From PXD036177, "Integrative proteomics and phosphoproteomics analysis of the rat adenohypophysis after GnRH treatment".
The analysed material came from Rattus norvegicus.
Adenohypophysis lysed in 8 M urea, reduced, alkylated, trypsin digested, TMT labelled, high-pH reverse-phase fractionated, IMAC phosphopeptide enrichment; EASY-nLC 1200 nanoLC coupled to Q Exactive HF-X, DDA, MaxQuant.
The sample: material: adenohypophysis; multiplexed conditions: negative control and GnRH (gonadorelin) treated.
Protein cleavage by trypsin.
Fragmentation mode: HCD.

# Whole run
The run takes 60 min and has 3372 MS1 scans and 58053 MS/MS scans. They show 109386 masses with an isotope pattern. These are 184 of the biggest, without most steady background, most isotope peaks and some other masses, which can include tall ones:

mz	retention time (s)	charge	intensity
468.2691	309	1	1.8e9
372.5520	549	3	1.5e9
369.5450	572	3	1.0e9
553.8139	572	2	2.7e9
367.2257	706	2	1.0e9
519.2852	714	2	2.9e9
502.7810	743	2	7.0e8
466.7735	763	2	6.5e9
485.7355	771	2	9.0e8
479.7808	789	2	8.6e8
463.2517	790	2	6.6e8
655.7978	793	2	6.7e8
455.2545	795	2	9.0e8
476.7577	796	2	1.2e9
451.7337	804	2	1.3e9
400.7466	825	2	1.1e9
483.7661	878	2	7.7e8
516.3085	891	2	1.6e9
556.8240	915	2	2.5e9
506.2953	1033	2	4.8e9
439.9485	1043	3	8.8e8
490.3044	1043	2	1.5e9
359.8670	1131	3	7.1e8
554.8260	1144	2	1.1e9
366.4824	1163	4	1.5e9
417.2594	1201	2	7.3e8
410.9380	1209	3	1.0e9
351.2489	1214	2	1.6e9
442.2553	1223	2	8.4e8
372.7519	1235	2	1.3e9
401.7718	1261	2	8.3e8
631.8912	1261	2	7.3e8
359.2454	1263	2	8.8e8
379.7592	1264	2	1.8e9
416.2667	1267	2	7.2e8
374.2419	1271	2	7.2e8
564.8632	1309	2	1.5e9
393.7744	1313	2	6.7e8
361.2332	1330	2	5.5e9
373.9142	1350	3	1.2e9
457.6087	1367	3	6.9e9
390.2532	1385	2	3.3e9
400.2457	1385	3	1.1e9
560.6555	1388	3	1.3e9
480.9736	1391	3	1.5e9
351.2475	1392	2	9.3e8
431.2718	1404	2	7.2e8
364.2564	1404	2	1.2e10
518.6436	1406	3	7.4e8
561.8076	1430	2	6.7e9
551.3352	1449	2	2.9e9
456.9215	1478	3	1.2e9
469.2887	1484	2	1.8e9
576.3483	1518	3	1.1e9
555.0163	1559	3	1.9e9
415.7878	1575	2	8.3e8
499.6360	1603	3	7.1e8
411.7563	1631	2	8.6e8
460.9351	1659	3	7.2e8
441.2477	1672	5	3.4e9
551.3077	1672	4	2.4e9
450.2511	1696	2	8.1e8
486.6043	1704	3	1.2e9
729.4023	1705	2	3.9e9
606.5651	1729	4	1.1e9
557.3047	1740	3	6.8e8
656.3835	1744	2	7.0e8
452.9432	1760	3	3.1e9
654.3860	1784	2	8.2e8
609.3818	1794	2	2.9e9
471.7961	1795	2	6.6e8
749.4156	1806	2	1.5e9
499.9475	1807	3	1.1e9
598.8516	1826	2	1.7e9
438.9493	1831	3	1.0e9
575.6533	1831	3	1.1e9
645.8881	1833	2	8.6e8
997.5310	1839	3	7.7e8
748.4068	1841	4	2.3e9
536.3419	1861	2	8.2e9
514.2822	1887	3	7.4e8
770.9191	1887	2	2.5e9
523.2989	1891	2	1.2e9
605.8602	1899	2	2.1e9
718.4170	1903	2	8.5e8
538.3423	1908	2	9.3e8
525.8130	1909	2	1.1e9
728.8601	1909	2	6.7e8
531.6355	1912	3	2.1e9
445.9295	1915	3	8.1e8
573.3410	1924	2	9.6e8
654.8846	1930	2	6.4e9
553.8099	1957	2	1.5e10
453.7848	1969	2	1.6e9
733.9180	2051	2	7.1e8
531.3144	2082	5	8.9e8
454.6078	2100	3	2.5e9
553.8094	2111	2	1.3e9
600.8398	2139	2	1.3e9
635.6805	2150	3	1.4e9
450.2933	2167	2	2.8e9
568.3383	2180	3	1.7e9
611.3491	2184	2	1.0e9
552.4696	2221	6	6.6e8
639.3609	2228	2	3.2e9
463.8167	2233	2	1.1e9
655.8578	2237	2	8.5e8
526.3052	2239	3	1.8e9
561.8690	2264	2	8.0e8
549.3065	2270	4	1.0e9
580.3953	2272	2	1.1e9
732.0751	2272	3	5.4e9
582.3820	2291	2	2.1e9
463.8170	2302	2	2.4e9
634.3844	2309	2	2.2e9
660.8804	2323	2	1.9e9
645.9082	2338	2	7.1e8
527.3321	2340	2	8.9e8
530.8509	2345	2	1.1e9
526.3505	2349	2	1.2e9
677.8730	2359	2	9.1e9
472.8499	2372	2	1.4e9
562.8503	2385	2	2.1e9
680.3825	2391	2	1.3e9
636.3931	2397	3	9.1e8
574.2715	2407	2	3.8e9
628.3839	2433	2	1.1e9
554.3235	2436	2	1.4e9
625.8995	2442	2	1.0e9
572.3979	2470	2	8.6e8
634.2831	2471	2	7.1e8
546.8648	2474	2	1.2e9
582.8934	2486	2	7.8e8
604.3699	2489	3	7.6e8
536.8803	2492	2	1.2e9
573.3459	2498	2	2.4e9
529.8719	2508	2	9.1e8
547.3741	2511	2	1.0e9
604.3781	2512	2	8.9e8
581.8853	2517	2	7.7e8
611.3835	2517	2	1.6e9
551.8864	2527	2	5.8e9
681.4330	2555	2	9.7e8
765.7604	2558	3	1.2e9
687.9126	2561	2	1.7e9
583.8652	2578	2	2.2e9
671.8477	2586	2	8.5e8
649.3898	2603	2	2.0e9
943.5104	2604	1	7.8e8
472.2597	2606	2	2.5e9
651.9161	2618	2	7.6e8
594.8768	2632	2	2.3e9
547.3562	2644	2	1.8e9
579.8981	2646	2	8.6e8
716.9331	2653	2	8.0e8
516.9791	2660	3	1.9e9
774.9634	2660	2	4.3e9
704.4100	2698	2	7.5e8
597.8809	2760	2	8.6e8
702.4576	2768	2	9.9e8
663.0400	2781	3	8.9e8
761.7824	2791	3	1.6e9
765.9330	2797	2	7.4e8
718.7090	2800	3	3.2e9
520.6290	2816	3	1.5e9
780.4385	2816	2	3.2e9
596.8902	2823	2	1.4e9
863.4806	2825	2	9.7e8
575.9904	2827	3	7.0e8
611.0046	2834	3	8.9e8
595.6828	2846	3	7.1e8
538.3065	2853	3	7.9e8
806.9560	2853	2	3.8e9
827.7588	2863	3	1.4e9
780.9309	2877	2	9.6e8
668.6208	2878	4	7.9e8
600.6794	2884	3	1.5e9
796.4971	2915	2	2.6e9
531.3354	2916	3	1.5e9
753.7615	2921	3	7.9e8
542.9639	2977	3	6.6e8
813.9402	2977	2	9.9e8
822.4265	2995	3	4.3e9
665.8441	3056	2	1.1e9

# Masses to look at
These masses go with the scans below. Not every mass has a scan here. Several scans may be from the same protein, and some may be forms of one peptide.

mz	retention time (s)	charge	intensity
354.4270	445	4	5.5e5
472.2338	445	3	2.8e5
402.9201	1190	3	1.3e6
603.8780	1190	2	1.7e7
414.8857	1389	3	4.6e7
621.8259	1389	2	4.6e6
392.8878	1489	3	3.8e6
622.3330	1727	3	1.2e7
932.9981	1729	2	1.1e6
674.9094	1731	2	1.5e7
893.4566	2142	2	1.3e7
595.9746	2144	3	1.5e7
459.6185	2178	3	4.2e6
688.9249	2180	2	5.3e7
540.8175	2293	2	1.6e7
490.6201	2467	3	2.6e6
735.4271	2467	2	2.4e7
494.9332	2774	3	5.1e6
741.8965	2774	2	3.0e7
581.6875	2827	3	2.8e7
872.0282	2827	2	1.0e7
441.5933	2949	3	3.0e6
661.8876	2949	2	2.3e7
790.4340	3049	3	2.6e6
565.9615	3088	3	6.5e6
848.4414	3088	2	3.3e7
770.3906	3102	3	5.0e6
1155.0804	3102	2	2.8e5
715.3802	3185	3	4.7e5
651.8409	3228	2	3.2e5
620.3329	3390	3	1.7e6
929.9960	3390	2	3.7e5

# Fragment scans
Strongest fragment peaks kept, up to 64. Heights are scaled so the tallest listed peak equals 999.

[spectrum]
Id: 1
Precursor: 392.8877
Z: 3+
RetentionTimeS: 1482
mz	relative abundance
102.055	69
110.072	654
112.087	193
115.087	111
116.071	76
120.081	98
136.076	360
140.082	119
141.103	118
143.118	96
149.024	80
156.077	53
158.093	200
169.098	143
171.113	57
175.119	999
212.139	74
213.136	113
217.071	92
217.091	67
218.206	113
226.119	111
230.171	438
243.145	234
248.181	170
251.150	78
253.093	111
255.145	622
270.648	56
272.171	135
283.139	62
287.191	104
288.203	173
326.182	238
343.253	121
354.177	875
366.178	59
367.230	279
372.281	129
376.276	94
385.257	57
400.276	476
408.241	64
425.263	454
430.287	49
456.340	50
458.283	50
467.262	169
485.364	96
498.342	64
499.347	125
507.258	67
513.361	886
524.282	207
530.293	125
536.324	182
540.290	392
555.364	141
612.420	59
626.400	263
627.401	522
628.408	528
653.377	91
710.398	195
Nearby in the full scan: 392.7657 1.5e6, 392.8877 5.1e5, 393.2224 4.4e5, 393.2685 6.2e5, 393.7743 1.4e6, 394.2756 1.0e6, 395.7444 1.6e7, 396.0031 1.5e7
Fragment matches: none
Candidate sequences: unidentified

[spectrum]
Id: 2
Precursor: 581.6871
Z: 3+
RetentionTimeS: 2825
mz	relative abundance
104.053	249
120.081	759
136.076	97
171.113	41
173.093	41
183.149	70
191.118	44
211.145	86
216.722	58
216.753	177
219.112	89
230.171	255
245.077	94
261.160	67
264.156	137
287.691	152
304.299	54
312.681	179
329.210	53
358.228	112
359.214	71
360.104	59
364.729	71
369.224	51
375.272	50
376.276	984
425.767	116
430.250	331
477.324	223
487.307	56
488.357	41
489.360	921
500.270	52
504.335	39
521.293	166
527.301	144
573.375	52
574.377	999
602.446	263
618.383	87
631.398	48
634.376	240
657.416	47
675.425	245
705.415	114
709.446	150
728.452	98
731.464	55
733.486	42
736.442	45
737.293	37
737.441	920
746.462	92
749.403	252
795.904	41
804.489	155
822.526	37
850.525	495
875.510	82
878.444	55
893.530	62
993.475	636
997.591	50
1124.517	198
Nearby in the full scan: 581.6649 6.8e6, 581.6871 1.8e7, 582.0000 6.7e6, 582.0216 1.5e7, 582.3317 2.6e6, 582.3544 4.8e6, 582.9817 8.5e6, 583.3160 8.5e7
Fragment matches: y1 (376.276), y2 (477.324), y3 (574.377), y3++ (287.691), y4 (675.425), y5 (746.462), y6 (893.530), b1 (359.214), b2 (430.250), b3 (527.301), b5 (737.441), b6 (850.525), b7 (997.591), y4-H2O (657.416), y4-H2O++ (329.210), y5-H2O (728.452), y5-H2O++ (364.729), a5 (709.446), a6 (822.526), AT internal (173.093), PI-CO internal (183.149), FA-CO internal (191.118), PI internal (211.145), FA internal (219.112), IF internal (261.160), imm(F) (120.081), intact tag (230.171)
Candidate sequences:
* [+229.1629]-EAPPIIFATPTK[+229.1629] (confidence 99%)

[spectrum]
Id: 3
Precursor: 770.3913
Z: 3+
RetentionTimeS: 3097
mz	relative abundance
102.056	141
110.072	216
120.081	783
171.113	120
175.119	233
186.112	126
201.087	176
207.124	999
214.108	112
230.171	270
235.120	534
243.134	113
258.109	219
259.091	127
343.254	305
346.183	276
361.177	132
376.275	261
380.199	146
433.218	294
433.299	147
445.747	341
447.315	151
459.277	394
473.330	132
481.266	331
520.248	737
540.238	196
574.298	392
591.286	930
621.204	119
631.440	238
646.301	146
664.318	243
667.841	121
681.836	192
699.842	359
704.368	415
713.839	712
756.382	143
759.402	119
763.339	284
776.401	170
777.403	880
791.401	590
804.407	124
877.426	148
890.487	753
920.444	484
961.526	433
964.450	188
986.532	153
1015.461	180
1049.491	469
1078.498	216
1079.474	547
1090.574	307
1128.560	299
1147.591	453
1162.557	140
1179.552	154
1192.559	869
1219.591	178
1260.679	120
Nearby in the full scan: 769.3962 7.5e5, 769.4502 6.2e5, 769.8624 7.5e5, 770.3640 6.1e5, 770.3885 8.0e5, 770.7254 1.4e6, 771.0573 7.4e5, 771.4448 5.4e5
Fragment matches: y1 (175.119), y4 (346.183), y5 (433.218), y6 (520.248), y7 (591.286), y8 (704.368), y9 (791.401), y10 (920.444), y11 (1049.491), y12 (1162.557), y13 (1219.591), b4 (664.318), b5 (777.403), b6 (890.487), b7 (961.526), b8 (1090.574), b9 (1147.591), b10 (1260.679), b4-H2O (646.301), b5-H2O (759.402), GL internal (171.113), AE internal (201.087), LE internal (243.134), AEG internal (258.109), EE internal (259.091), imm(E) (102.056), intact tag (230.171)
Candidate sequences:
* [+229.1629]-ESMSLLAEGLEESLASSGGGR (confidence 99%)

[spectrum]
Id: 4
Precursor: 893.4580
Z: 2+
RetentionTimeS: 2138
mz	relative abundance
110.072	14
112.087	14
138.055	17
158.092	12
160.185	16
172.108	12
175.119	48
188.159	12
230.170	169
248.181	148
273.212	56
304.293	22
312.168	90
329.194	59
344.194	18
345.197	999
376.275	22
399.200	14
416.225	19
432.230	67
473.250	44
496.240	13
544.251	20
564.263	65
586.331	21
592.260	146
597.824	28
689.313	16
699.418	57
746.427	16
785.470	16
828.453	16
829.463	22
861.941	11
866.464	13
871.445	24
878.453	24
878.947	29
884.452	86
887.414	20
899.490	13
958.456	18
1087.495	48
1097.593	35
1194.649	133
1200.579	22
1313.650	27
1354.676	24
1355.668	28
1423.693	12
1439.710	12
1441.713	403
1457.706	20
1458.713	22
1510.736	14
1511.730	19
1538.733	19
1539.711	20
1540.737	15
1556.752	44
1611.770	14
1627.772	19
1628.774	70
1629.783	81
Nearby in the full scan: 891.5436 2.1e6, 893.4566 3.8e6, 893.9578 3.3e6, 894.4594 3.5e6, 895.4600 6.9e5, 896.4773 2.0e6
Fragment matches: y1 (175.119), y3 (329.194), y4 (416.225), y5 (473.250), y6 (586.331), y7 (699.418), y8 (828.453), y9 (899.490), y11 (1097.593), y12 (1194.649), y12++ (597.824), y13 (1354.676), y14 (1441.713), b1 (345.197), b2 (432.230), b3 (592.260), b4 (689.313), b6 (887.414), b7 (958.456), b8 (1087.495), b9 (1200.579), b10 (1313.650), b12 (1457.706), y1-NH3 (158.092), y3-NH3 (312.168), y4-NH3 (399.200), y14-H2O (1423.693), b12-H2O (1439.710), a3 (564.263), precursor-H2O++ (884.452), PPTAE internal (496.240), imm(R-NH3) (112.087), intact tag (230.170), y13 isotope (1355.668), b12 isotope (1458.713)
Candidate sequences:
* [+229.1629]-N[+0.9840]SC[+57.0215]PPTAELLGSPGR (confidence 99%)

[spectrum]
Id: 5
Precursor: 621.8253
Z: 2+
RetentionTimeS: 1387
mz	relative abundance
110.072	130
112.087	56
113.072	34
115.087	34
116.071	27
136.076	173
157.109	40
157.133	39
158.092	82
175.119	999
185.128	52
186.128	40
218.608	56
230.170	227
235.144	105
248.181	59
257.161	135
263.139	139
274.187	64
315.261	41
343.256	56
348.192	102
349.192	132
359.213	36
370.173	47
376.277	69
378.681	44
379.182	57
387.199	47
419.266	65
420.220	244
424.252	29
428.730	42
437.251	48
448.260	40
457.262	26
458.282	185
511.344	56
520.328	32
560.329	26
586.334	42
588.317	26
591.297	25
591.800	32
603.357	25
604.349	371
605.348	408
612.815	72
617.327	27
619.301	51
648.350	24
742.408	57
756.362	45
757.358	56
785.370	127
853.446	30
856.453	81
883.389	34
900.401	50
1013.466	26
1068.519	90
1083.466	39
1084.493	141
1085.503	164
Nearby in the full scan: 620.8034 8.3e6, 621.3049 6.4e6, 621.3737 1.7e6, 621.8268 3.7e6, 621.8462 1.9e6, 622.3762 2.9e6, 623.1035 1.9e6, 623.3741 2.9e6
Fragment matches: y1 (175.119), y3 (387.199), y6 (785.370), y7 (900.401), b1 (343.256), b2 (458.282), b3 (605.348), b4 (742.408), b5 (856.453), b5++ (428.730), y1-H2O (157.109), y1-NH3 (158.092), y3-NH3 (370.173), b5-NH3++ (420.220), a1 (315.261), precursor-H2O++ (612.815), imm(H) (110.072), imm(R-NH3) (112.087), intact tag (230.170)
Candidate sequences:
* [+229.1629]-IDFHNPDR (confidence 99%)

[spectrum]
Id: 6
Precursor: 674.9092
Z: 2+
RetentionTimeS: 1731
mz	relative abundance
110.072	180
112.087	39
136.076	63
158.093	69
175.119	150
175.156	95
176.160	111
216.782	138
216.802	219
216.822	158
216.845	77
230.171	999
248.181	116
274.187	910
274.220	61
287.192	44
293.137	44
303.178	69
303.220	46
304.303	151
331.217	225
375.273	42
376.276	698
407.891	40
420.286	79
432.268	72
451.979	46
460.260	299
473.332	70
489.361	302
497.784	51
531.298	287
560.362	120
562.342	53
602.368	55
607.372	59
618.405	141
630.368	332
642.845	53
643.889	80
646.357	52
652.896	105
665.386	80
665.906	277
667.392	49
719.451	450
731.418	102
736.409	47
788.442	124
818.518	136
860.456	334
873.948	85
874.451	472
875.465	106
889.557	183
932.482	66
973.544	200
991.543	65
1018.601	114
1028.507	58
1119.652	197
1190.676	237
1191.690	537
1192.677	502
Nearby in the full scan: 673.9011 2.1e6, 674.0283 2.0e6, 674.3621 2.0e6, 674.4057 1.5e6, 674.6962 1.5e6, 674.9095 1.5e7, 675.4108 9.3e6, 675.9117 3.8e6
Fragment matches: y1 (376.276), y2 (489.361), y3 (618.405), y4 (719.451), y5 (818.518), y6 (889.557), y7 (1018.601), b1 (331.217), b2 (460.260), b3 (531.298), b4 (630.368), b5 (731.418), b6 (860.456), b7 (973.544), a1 (303.220), a2 (432.268), a4 (602.368), precursor-H2O++ (665.906), intact tag (230.171)
Candidate sequences:
* [+229.1629]-TEAVTEIK[+229.1629] (confidence 99%)

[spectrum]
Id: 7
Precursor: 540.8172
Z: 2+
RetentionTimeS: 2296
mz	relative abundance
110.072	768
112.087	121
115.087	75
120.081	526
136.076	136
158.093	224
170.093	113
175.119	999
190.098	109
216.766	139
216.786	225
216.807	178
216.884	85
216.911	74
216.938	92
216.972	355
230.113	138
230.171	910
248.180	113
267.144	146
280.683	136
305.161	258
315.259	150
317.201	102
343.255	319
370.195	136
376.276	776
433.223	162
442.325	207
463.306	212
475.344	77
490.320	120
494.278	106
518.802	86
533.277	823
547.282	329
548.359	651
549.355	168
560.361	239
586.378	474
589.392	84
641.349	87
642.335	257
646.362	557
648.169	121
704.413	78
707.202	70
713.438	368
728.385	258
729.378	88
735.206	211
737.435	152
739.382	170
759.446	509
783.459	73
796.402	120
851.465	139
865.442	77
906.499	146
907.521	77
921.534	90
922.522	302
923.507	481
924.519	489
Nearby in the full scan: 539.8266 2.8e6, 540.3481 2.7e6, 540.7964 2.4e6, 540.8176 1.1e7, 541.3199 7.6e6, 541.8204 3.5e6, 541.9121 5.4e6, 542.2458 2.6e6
Fragment matches: y1 (175.119), y4 (548.359), b1 (317.201), b3 (533.277), b4 (646.362), b5 (759.446), y1-NH3 (158.093), y2-NH3 (305.161), imm(R-NH3) (112.087), imm(F) (120.081), intact tag (230.171)
Candidate sequences:
* [+229.1629]-STDLLFR (confidence 99%)

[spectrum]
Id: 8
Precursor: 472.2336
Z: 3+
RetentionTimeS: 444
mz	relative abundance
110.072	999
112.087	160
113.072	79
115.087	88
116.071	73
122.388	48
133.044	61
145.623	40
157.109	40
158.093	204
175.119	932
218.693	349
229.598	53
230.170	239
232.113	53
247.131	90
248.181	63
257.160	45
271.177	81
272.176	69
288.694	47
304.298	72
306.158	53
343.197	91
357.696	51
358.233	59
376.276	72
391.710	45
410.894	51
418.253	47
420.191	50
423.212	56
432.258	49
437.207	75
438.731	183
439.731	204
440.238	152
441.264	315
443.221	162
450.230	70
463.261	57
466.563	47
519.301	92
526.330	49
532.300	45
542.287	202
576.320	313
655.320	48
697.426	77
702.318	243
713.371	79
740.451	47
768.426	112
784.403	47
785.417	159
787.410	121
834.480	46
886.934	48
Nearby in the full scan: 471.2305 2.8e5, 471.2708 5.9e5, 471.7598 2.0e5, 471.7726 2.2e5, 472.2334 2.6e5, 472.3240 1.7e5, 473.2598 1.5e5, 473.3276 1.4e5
Fragment matches: y1 (175.119), y2 (306.158), y3 (443.221), y4 (542.287), y5 (702.318), y6++ (420.191), b2 (418.253), b3 (519.301), b4 (576.320), b5 (713.371), b6++ (437.207), y1-H2O (157.109), y1-NH3 (158.093), precursor-NH3+++ (466.563), imm(H) (110.072), imm(R-NH3) (112.087), imm(C(cam)) (133.044), intact tag (230.170)
Candidate sequences:
* [+229.1629]-STTGHC[+57.0215]VHMR (confidence 99%)

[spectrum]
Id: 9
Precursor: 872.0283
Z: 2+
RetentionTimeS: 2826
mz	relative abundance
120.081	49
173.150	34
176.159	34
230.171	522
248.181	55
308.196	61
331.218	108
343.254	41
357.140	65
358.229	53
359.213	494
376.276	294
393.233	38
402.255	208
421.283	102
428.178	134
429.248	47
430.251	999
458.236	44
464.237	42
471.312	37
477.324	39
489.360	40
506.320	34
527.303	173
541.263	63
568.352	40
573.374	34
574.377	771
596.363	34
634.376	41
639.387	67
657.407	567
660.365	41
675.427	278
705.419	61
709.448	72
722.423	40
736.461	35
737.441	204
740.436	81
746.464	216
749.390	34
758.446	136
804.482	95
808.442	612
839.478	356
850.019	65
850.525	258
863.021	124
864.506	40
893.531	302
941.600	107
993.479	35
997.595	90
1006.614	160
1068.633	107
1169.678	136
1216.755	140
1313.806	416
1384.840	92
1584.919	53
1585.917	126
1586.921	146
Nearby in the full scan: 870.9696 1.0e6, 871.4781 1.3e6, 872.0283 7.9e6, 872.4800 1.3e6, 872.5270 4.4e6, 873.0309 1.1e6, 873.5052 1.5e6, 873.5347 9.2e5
Same neutral mass as scan 2, in a different charge state and at about the same time. Shared peaks include that scan's b6, b7, y1, y2, y3, y4, y5 and y6.
Fragment matches: y1 (376.276), y2 (477.324), y3 (574.377), y4 (675.427), y5 (746.464), y6 (893.531), y7 (1006.614), y9 (1216.755), y10 (1313.806), y10++ (657.407), y11 (1384.840), b1 (359.213), b2 (430.251), b3 (527.303), b5 (737.441), b6 (850.525), b7 (997.595), b8 (1068.633), b9 (1169.678), a1 (331.218), a2 (402.255), a5 (709.448), precursor-H2O++ (863.021), PPI internal (308.196), PPII internal (421.283), PPIIF internal (568.352), PPIIFA internal (639.387), imm(F) (120.081), intact tag (230.171)
Candidate sequences:
* [+229.1629]-EAPPIIFATPTK[+229.1629] (confidence 99%)

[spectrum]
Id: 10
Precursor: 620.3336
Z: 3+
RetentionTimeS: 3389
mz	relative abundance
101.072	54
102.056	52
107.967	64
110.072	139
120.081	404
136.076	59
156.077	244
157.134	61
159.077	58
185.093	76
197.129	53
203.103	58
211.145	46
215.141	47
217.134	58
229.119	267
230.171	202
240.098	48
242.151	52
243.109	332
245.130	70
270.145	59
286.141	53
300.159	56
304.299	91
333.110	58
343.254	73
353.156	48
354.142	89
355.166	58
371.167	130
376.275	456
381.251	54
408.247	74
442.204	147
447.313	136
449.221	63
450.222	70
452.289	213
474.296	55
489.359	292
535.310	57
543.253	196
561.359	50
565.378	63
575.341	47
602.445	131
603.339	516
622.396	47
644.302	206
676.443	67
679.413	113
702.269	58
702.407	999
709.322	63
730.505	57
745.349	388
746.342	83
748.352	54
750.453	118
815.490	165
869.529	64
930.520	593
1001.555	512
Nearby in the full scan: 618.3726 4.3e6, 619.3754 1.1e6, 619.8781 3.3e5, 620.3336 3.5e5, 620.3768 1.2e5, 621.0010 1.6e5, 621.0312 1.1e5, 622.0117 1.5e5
Fragment matches: y1 (156.077), y2 (243.109), y3 (371.167), y4 (442.204), y5 (543.253), y6 (644.302), y7 (745.349), b1 (343.254), b2 (474.296), b3 (603.339), b4 (702.407), b5 (815.490), b6 (930.520), b7 (1001.555), y3-H2O (353.156), y3-NH3 (354.142), a3 (575.341), TT-H2O internal (185.093), IT-H2O internal (197.129), TT internal (203.103), IT internal (215.141), EV internal (229.119), IDA internal (300.159), imm(Q) (101.072), imm(E) (102.056), imm(H) (110.072), intact tag (230.171)
Candidate sequences:
* [+229.1629]-IMEVIDAITTTAQSH (confidence 99%)

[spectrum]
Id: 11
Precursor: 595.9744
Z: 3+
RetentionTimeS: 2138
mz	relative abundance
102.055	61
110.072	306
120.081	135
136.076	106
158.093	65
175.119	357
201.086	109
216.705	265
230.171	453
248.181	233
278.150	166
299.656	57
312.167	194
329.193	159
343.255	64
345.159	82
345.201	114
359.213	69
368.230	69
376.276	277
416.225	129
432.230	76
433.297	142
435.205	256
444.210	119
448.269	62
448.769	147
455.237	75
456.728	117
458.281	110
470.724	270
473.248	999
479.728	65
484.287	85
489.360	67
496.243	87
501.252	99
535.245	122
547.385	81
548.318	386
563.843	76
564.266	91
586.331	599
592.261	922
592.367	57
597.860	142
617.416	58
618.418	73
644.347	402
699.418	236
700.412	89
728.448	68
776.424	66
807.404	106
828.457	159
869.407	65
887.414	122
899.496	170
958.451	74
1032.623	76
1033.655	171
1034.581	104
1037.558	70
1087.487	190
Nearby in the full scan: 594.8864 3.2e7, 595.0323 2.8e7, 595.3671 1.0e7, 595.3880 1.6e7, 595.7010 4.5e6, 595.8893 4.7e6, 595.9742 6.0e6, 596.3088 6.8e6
Same neutral mass as scan 4, at another charge and at about the same time. Recurring here: that scan's y1, y3, y4, y5, y6, y7, y8 and y9.
Fragment matches: y1 (175.119), y3 (329.193), y4 (416.225), y5 (473.248), y6 (586.331), y7 (699.418), y8 (828.457), y9 (899.496), b1 (345.201), b2 (432.230), b3 (592.261), b6 (887.414), b7 (958.451), b8 (1087.487), y1-NH3 (158.093), y3-NH3 (312.167), y5-H2O (455.237), b6-H2O (869.407), a3 (564.266), AE internal (201.086), PPTAE internal (496.243), imm(E) (102.055), intact tag (230.171)
Candidate sequences:
* [+229.1629]-N[+0.9840]SC[+57.0215]PPTAELLGSPGR (confidence 99%)

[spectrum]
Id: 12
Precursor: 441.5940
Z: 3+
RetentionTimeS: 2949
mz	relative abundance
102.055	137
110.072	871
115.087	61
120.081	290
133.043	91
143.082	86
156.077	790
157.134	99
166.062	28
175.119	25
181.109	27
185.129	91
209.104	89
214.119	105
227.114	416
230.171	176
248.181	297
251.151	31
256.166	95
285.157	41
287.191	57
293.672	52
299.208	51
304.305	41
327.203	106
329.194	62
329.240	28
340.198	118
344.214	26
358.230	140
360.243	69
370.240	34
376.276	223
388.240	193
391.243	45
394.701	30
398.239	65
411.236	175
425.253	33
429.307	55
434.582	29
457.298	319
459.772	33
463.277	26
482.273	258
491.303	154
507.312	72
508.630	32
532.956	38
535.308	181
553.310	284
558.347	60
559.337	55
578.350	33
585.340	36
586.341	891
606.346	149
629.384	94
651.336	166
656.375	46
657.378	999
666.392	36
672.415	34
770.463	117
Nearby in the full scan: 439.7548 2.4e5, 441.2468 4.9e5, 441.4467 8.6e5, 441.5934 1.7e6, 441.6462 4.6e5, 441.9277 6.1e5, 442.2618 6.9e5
Fragment matches: y1 (156.077), y2 (227.114), y3 (340.198), y4 (411.236), y5 (482.273), y6 (553.310), y7 (666.392), b1 (287.191), b2 (358.230), b3 (457.298), b4 (586.341), b5 (657.378), b6 (770.463), y2-H2O (209.104), a3 (429.307), a4 (558.347), a5 (629.384), AA-CO internal (115.087), AA internal (143.082), AL-CO internal (157.134), AL internal (185.129), AAA internal (214.119), ALA internal (256.166), ALAA internal (327.203), imm(E) (102.055), imm(H) (110.072), intact tag (230.171)
Candidate sequences:
* [+229.1629]-GAVEALAAALAH (confidence 99%)

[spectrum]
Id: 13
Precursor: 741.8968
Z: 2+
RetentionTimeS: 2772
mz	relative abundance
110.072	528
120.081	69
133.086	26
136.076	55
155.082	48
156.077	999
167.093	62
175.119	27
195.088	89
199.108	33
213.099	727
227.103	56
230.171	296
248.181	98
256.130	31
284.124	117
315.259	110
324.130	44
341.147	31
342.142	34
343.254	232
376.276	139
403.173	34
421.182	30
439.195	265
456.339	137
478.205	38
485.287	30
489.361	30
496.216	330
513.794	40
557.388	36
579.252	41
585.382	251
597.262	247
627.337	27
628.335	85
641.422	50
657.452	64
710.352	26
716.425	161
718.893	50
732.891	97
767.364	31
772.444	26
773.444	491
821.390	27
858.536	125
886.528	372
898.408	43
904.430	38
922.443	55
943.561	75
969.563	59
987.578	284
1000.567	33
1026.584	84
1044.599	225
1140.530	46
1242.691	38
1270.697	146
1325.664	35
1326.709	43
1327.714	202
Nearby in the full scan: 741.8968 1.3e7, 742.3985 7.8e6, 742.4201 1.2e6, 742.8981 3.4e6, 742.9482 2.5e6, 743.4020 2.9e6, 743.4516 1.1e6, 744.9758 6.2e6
Fragment matches: y1 (156.077), y2 (213.099), y3 (342.142), y4 (439.195), y5 (496.216), y6 (597.262), y7 (710.352), y8 (767.364), y9 (898.408), y11 (1140.530), b1 (343.254), b2 (456.339), b3 (585.382), b4 (716.425), b5 (773.444), b6 (886.528), b7 (987.578), b8 (1044.599), b10 (1270.697), b11 (1327.714), y2-H2O (195.088), y3-H2O (324.130), y4-H2O (421.182), y5-H2O (478.205), y6-H2O (579.252), b7-H2O (969.563), b8-H2O (1026.584), a1 (315.259), a3 (557.388), a6 (858.536), a10 (1242.691), precursor-H2O++ (732.891), GP internal (155.082), PE-CO internal (199.108), PE internal (227.103), TGP internal (256.130), GPE internal (284.124), GPEG internal (341.147), imm(H) (110.072), intact tag (230.171)
Candidate sequences:
* [+229.1629]-ILEMGITGPEGH (confidence 99%)

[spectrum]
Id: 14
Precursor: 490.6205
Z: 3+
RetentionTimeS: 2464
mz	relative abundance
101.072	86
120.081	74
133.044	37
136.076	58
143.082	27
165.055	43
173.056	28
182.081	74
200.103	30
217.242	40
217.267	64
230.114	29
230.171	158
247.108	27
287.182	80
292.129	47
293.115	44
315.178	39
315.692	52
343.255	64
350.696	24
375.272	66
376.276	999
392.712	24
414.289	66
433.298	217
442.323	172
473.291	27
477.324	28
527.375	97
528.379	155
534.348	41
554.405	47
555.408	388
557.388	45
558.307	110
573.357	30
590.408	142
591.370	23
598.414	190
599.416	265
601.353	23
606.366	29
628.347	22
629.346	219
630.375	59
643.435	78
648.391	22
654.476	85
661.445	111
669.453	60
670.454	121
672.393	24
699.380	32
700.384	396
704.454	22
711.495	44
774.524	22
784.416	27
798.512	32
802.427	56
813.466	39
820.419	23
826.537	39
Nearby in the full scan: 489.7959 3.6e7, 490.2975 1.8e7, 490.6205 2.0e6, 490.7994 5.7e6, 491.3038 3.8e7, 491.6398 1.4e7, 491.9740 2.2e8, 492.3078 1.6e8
Fragment matches: y1 (376.276), y2 (477.324), y3 (606.366), b3 (557.388), b4 (704.454), imm(F) (120.081), imm(C(cam)) (133.044), intact tag (230.171)
Candidate sequences:
* [+229.1629]-TIIFC[+57.0215]ETK[+229.1629] (confidence 95%)

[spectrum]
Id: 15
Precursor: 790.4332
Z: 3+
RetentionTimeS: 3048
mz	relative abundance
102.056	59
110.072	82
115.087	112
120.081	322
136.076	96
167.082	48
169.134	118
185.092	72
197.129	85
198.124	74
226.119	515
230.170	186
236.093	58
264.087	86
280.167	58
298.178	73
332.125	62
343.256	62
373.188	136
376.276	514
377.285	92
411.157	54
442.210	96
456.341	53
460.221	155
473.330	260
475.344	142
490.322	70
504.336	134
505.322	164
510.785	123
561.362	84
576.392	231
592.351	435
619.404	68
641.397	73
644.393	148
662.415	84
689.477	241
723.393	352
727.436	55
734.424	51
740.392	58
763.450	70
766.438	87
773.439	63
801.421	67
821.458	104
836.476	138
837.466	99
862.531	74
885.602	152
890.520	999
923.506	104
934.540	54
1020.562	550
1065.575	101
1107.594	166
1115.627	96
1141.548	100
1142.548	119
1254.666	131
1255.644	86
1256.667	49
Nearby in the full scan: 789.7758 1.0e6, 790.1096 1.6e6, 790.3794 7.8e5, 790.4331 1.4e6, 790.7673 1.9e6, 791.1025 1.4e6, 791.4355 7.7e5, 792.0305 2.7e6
Fragment matches: y1 (376.276), y2 (505.322), y3 (592.351), y4 (723.393), y5 (836.476), y6 (923.506), y7 (1020.562), y7++ (510.785), y8 (1107.594), y9 (1254.666), y11++ (740.392), b2 (490.322), b3 (561.362), b4 (662.415), b6 (890.520), b8 (1115.627), b4-H2O (644.393), b5-H2O (773.439), a6 (862.531), SP-H2O internal (167.082), VP-CO internal (169.134), SP internal (185.092), VP internal (197.129), PQ-CO internal (198.124), PQ internal (226.119), PSL-H2O internal (280.167), PSL internal (298.178), PQF internal (373.188), PQFS internal (460.221), imm(E) (102.056), imm(F) (120.081), intact tag (230.170)
Candidate sequences:
* [+229.1629]-FLATEVPQFSPSLMSEK[+229.1629] (confidence 99%)
Probable second peptide in the scan: [+229.1629]-ILYM[+15.9949]MDEINNPVLTVK[+229.1629], charge 3, m/z 789.78; its peaks: b2 (456.341), y2 (475.344), y3 (576.392), b3 (619.404), y4 (689.477), b4 (766.438), y6 (885.602), b7 (1141.548)

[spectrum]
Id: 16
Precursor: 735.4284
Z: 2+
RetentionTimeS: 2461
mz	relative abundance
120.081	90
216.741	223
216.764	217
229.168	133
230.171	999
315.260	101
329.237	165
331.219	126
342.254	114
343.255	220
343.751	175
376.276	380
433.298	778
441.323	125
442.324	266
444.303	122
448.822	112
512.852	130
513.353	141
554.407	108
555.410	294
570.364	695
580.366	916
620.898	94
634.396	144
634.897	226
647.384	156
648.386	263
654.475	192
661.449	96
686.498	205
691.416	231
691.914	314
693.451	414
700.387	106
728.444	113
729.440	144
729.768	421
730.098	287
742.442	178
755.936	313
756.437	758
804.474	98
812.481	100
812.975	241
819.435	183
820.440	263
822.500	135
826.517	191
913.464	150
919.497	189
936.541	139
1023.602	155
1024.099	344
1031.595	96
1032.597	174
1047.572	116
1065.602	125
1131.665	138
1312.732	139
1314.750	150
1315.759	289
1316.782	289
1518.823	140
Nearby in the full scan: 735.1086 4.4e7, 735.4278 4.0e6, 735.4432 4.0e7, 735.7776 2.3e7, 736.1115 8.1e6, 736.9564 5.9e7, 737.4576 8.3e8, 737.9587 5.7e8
Fragment matches: y1 (376.276), y5 (913.464), b1 (331.219), b2 (444.303), imm(F) (120.081), intact tag (230.171)
Candidate sequences:
* [+229.1629]-TIIFC[+57.0215]ETK[+229.1629] (confidence 90%)

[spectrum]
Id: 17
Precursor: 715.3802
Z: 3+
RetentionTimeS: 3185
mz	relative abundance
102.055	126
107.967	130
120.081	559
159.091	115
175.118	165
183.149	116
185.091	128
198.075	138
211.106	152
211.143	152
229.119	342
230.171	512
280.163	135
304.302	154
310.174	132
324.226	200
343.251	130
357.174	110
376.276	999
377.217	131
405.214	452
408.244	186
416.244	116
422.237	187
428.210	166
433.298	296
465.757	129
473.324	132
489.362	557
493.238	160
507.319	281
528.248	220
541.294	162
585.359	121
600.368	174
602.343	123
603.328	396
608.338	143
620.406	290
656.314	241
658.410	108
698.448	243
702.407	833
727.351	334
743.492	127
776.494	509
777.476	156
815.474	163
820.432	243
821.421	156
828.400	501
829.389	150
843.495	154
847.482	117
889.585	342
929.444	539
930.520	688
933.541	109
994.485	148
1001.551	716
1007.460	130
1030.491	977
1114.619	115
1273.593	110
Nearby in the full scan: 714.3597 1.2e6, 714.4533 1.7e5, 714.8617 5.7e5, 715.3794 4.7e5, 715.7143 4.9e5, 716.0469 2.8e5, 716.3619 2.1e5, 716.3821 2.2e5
Compared with scan 10, the neutral mass is about 285.14 Da heavier. Shared peaks include that scan's b1, b3, b4, b5, b6 and b7. Moved by the same mass: scan 10's y2 to 528.248 (y4 here), y3 to 656.314 (y5 here), y4 to 727.351 (y6 here), y5 to 828.400 (y7 here), y6 to 929.444 (y8 here).
Fragment matches: y1 (175.118), y4 (528.248), y5 (656.314), y6 (727.351), y7 (828.400), y8 (929.444), y9 (1030.491), b1 (343.251), b3 (603.328), b4 (702.407), b5 (815.474), b6 (930.520), b7 (1001.551), b8 (1114.619), imm(E) (102.055), intact tag (230.171)
Candidate sequences:
* [+229.1629]-IMEVIDAITTTAQSHQ[+0.9840]R (confidence 95%)

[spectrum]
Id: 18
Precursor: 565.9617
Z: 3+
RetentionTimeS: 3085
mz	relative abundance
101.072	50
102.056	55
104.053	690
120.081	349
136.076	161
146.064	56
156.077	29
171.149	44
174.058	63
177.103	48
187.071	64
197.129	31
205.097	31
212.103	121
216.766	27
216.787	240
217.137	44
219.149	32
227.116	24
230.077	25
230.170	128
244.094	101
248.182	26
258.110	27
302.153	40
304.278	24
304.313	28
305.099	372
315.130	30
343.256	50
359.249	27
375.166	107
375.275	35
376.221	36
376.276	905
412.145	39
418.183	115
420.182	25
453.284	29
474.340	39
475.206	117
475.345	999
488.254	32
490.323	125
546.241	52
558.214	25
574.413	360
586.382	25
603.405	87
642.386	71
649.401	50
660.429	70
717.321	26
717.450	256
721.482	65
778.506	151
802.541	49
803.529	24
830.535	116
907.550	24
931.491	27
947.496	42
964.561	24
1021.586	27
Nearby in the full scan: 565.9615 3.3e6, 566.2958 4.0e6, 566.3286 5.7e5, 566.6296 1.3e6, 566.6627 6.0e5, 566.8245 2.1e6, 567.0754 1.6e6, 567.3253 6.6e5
Fragment matches: y1 (376.276), y2 (475.345), y3 (574.413), y4 (721.482), y5 (778.506), y6 (907.550), y7 (964.561), y8 (1021.586), b1 (174.058), b2 (305.099), b3 (418.183), b4 (475.206), b5 (546.241), y1-NH3 (359.249), a1 (146.064), GF-CO internal (177.103), EG internal (187.071), GF internal (205.097), EGG internal (244.094), GAE internal (258.110), MLG internal (302.153), GAEG internal (315.130), imm(E) (102.056), imm(M) (104.053), imm(F) (120.081), intact tag (230.170)
Candidate sequences:
* [+42.0106]-MMLGAEGGEGFVVK[+229.1629] (confidence 99%)

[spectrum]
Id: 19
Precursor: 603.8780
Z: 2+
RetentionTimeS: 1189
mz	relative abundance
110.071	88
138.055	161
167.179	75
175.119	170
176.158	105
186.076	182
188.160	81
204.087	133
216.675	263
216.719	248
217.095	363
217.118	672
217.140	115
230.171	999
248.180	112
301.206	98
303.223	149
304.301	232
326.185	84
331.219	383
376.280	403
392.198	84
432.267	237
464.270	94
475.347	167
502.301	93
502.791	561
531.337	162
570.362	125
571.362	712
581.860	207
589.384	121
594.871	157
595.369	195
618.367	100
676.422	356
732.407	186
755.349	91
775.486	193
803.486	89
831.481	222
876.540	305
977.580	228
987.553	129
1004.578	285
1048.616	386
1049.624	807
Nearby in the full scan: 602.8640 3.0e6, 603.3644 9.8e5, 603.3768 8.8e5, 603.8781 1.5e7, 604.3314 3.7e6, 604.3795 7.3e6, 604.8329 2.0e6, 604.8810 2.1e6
Fragment matches: y1 (376.280), y2 (475.347), y3 (589.384), y4 (676.422), y5 (775.486), y6 (876.540), b1 (331.219), b2 (432.267), b3 (531.337), b4 (618.367), b5 (732.407), b6 (831.481), a1 (303.223), a6 (803.486), precursor-H2O++ (594.871), precursor-NH3++ (595.369), intact tag (230.171)
Candidate sequences:
* [+229.1629]-TTVSNVK[+229.1629] (confidence 99%)

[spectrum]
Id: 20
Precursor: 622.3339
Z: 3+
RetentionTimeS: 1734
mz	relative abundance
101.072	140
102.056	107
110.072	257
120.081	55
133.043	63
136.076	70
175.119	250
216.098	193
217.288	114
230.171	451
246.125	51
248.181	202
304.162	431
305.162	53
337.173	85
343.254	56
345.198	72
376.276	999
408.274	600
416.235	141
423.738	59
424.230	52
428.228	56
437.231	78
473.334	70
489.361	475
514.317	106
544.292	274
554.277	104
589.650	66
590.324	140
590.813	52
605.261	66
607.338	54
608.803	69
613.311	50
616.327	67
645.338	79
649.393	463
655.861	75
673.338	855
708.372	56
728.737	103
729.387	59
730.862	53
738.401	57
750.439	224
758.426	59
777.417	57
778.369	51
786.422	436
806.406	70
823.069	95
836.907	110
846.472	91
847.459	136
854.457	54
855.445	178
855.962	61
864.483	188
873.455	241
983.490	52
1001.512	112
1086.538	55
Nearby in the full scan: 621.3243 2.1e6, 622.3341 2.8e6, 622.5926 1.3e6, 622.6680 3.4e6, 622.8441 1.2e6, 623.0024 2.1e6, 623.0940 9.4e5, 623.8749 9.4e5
Fragment matches: y1 (376.276), y2 (489.361), y3 (649.393), y4 (750.439), y5 (864.483), b1 (345.198), b2 (416.235), b3 (544.292), b4 (673.338), b5 (786.422), b6 (873.455), b7 (1001.512), y5-H2O (846.472), y5-NH3 (847.459), y5-H2O++ (423.738), y5-NH3++ (424.230), b6-H2O (855.445), a4 (645.338), a5 (758.426), precursor-H2O+++ (616.327), SQ internal (216.098), imm(Q) (101.072), imm(E) (102.056), imm(C(cam)) (133.043), intact tag (230.171)
Candidate sequences:
* [+229.1629]-DAQELSQNTC[+57.0215]IK[+229.1629] (confidence 99%)

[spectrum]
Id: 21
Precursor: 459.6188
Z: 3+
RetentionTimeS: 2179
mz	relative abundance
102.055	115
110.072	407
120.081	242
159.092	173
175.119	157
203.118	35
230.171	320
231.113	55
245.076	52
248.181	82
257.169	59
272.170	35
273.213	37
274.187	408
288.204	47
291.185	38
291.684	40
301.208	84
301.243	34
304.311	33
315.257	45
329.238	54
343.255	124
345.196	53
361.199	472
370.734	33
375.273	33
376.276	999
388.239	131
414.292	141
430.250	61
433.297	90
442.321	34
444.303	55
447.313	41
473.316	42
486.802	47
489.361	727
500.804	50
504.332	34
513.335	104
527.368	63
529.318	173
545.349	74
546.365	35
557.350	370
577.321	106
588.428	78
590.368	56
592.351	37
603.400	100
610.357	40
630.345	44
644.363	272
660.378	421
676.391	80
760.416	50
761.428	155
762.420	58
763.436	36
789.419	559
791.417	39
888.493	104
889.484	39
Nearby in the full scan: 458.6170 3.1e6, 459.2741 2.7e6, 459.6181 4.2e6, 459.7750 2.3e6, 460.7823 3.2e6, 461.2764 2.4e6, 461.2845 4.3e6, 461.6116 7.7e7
Fragment matches: y1 (376.276), y2 (489.361), y3 (588.428), b1 (343.255), b2 (444.303), b3 (545.349), b4 (660.378), b5 (789.419), b6 (888.493), a1 (315.257), a5 (761.428), imm(E) (102.055), intact tag (230.171)
Candidate sequences:
* [+229.1629]-LTTDEVIK[+229.1629] (confidence 99%)

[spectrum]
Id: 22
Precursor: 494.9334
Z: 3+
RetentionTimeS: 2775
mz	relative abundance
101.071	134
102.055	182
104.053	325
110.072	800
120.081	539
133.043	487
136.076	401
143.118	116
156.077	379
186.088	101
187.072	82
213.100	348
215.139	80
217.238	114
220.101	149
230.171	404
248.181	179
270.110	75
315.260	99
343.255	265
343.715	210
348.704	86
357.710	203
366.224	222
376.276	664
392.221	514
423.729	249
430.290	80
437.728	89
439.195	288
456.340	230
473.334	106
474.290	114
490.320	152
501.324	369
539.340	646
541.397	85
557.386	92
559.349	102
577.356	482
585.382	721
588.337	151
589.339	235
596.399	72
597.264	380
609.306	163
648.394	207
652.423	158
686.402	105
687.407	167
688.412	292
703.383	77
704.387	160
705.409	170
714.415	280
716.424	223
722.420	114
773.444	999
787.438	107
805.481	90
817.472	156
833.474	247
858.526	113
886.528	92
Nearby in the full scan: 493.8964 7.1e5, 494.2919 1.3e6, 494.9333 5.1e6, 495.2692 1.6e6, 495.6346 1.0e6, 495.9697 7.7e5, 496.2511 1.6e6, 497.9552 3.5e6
Same neutral mass as scan 13, at another charge and at about the same time. Shared peaks include scan 13's b3, b4, b5, b6, y1, y2, y4 and y6.
Fragment matches: y1 (156.077), y2 (213.100), y4 (439.195), y4++ (220.101), y6 (597.264), b1 (343.255), b2 (456.340), b3 (585.382), b4 (716.424), b5 (773.444), b6 (886.528), a1 (315.260), a3 (557.386), imm(E) (102.055), imm(M) (104.053), imm(H) (110.072), intact tag (230.171)
Candidate sequences:
* [+229.1629]-ILEMGITGPEGH (confidence 99%)

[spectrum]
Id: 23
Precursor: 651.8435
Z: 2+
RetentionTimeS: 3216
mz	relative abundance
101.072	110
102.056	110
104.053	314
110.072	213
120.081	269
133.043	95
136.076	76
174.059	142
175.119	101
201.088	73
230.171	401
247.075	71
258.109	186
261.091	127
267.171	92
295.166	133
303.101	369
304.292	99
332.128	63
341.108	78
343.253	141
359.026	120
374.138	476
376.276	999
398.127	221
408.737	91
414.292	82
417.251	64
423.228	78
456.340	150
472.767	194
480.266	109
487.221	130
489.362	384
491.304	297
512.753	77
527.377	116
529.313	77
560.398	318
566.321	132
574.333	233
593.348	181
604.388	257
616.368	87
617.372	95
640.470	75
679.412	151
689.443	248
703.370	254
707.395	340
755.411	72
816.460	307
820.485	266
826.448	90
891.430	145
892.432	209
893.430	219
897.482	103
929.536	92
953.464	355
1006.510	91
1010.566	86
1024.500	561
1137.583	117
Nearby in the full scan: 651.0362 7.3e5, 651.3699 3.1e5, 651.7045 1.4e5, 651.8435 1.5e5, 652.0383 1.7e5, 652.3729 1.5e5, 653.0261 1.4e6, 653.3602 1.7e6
Fragment matches: y1 (175.119), y5 (574.333), y6 (703.370), y7 (816.460), y7++ (408.737), y8 (929.536), b1 (174.059), b2 (303.101), b3 (374.138), b4 (487.221), imm(Q) (101.072), imm(E) (102.056), imm(M) (104.053)
Candidate sequences:
* [+42.0106]-MEALLEGIQTR (confidence 99%)
Probable second peptide in the scan: [+229.1629]-AQHLHQLAADTYK[+229.1629], charge 3, m/z 652.04; its peaks: y1 (376.276), b3 (566.321), b4 (679.412), y4 (755.411), y5 (826.448), y7 (1010.566)

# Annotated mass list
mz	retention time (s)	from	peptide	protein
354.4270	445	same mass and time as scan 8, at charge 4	[+229.1629]-STTGHC[+57.0215]VHMR	Hnrnph1 (or a close relative)
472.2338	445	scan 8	[+229.1629]-STTGHC[+57.0215]VHMR	Hnrnph1 (or a close relative)
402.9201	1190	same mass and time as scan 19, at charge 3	[+229.1629]-TTVSNVK[+229.1629]	Gpx3
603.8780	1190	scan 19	[+229.1629]-TTVSNVK[+229.1629]	Gpx3
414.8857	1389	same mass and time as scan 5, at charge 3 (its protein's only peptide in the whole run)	[+229.1629]-IDFHNPDR	Gnaz (rests on one peptide)
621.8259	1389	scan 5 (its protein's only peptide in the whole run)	[+229.1629]-IDFHNPDR	Gnaz (rests on one peptide)
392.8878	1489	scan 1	unknown	-
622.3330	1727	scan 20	[+229.1629]-DAQELSQNTC[+57.0215]IK[+229.1629]	Ddx21
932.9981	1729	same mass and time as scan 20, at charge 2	[+229.1629]-DAQELSQNTC[+57.0215]IK[+229.1629]	Ddx21
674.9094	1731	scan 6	[+229.1629]-TEAVTEIK[+229.1629]	Ddx21
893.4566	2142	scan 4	[+229.1629]-N[+0.9840]SC[+57.0215]PPTAELLGSPGR	Gpx3
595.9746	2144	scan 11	[+229.1629]-N[+0.9840]SC[+57.0215]PPTAELLGSPGR	Gpx3
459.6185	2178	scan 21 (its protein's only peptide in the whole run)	[+229.1629]-LTTDEVIK[+229.1629]	Ppm1g (rests on one peptide)
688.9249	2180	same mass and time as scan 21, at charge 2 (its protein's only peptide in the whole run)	[+229.1629]-LTTDEVIK[+229.1629]	Ppm1g (rests on one peptide)
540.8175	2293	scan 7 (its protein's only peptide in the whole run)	[+229.1629]-STDLLFR	Cenpa (rests on one peptide)
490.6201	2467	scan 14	[+229.1629]-TIIFC[+57.0215]ETK[+229.1629]	Ddx21
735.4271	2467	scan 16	[+229.1629]-TIIFC[+57.0215]ETK[+229.1629]	Ddx21
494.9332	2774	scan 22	[+229.1629]-ILEMGITGPEGH	Crmp1
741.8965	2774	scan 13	[+229.1629]-ILEMGITGPEGH	Crmp1
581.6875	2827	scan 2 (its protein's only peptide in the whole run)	[+229.1629]-EAPPIIFATPTK[+229.1629]	Cytochrome c oxidase subunit 7A2-like, mitochondrial (A6H9M3) (rests on one peptide)
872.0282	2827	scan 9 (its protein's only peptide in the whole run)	[+229.1629]-EAPPIIFATPTK[+229.1629]	Cytochrome c oxidase subunit 7A2-like, mitochondrial (A6H9M3) (rests on one peptide)
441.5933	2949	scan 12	[+229.1629]-GAVEALAAALAH	Ddx21
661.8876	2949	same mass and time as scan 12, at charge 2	[+229.1629]-GAVEALAAALAH	Ddx21
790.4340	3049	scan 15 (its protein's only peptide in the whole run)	[+229.1629]-FLATEVPQFSPSLMSEK[+229.1629]	Cnnm4 (rests on one peptide)
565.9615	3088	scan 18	[+42.0106]-MMLGAEGGEGFVVK[+229.1629]	Hnrnph1
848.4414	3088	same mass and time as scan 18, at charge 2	[+42.0106]-MMLGAEGGEGFVVK[+229.1629]	Hnrnph1
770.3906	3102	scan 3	[+229.1629]-ESMSLLAEGLEESLASSGGGR	Nup133
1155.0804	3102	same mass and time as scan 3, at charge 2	[+229.1629]-ESMSLLAEGLEESLASSGGGR	Nup133
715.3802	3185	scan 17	[+229.1629]-IMEVIDAITTTAQSHQ[+0.9840]R	Pfkl
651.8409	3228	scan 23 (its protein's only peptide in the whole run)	[+42.0106]-MEALLEGIQTR	Cep63 (rests on one peptide)
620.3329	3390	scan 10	[+229.1629]-IMEVIDAITTTAQSH	Pfkl
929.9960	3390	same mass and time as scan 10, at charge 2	[+229.1629]-IMEVIDAITTTAQSH	Pfkl

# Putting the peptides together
- Scans 4, 11 and 19: 2 peptides of Glutathione peroxidase 3 (Gpx3, P23764). These scans cover residues 154-168 and 202-208 of its 226 residues.
- Scans 6, 12, 14, 16 and 20: 4 peptides of Nucleolar RNA helicase 2 (Ddx21, Q3B8Q1). These scans cover residues 437-444, 446-457, 602-613 and 683-690 of its 782 residues.
- Scans 8 and 18: 2 peptides of Heterogeneous nuclear ribonucleoprotein H (Hnrnph1, Q8VHV7). These scans cover residues 1-14 and 285-294 of its 449 residues. 1 of the peptides could also come from a close relative.
- Scans 10 and 17: 2 peptides of ATP-dependent 6-phosphofructokinase, liver type (Pfkl, P30835). These scans cover residues 185-201 of its 780 residues.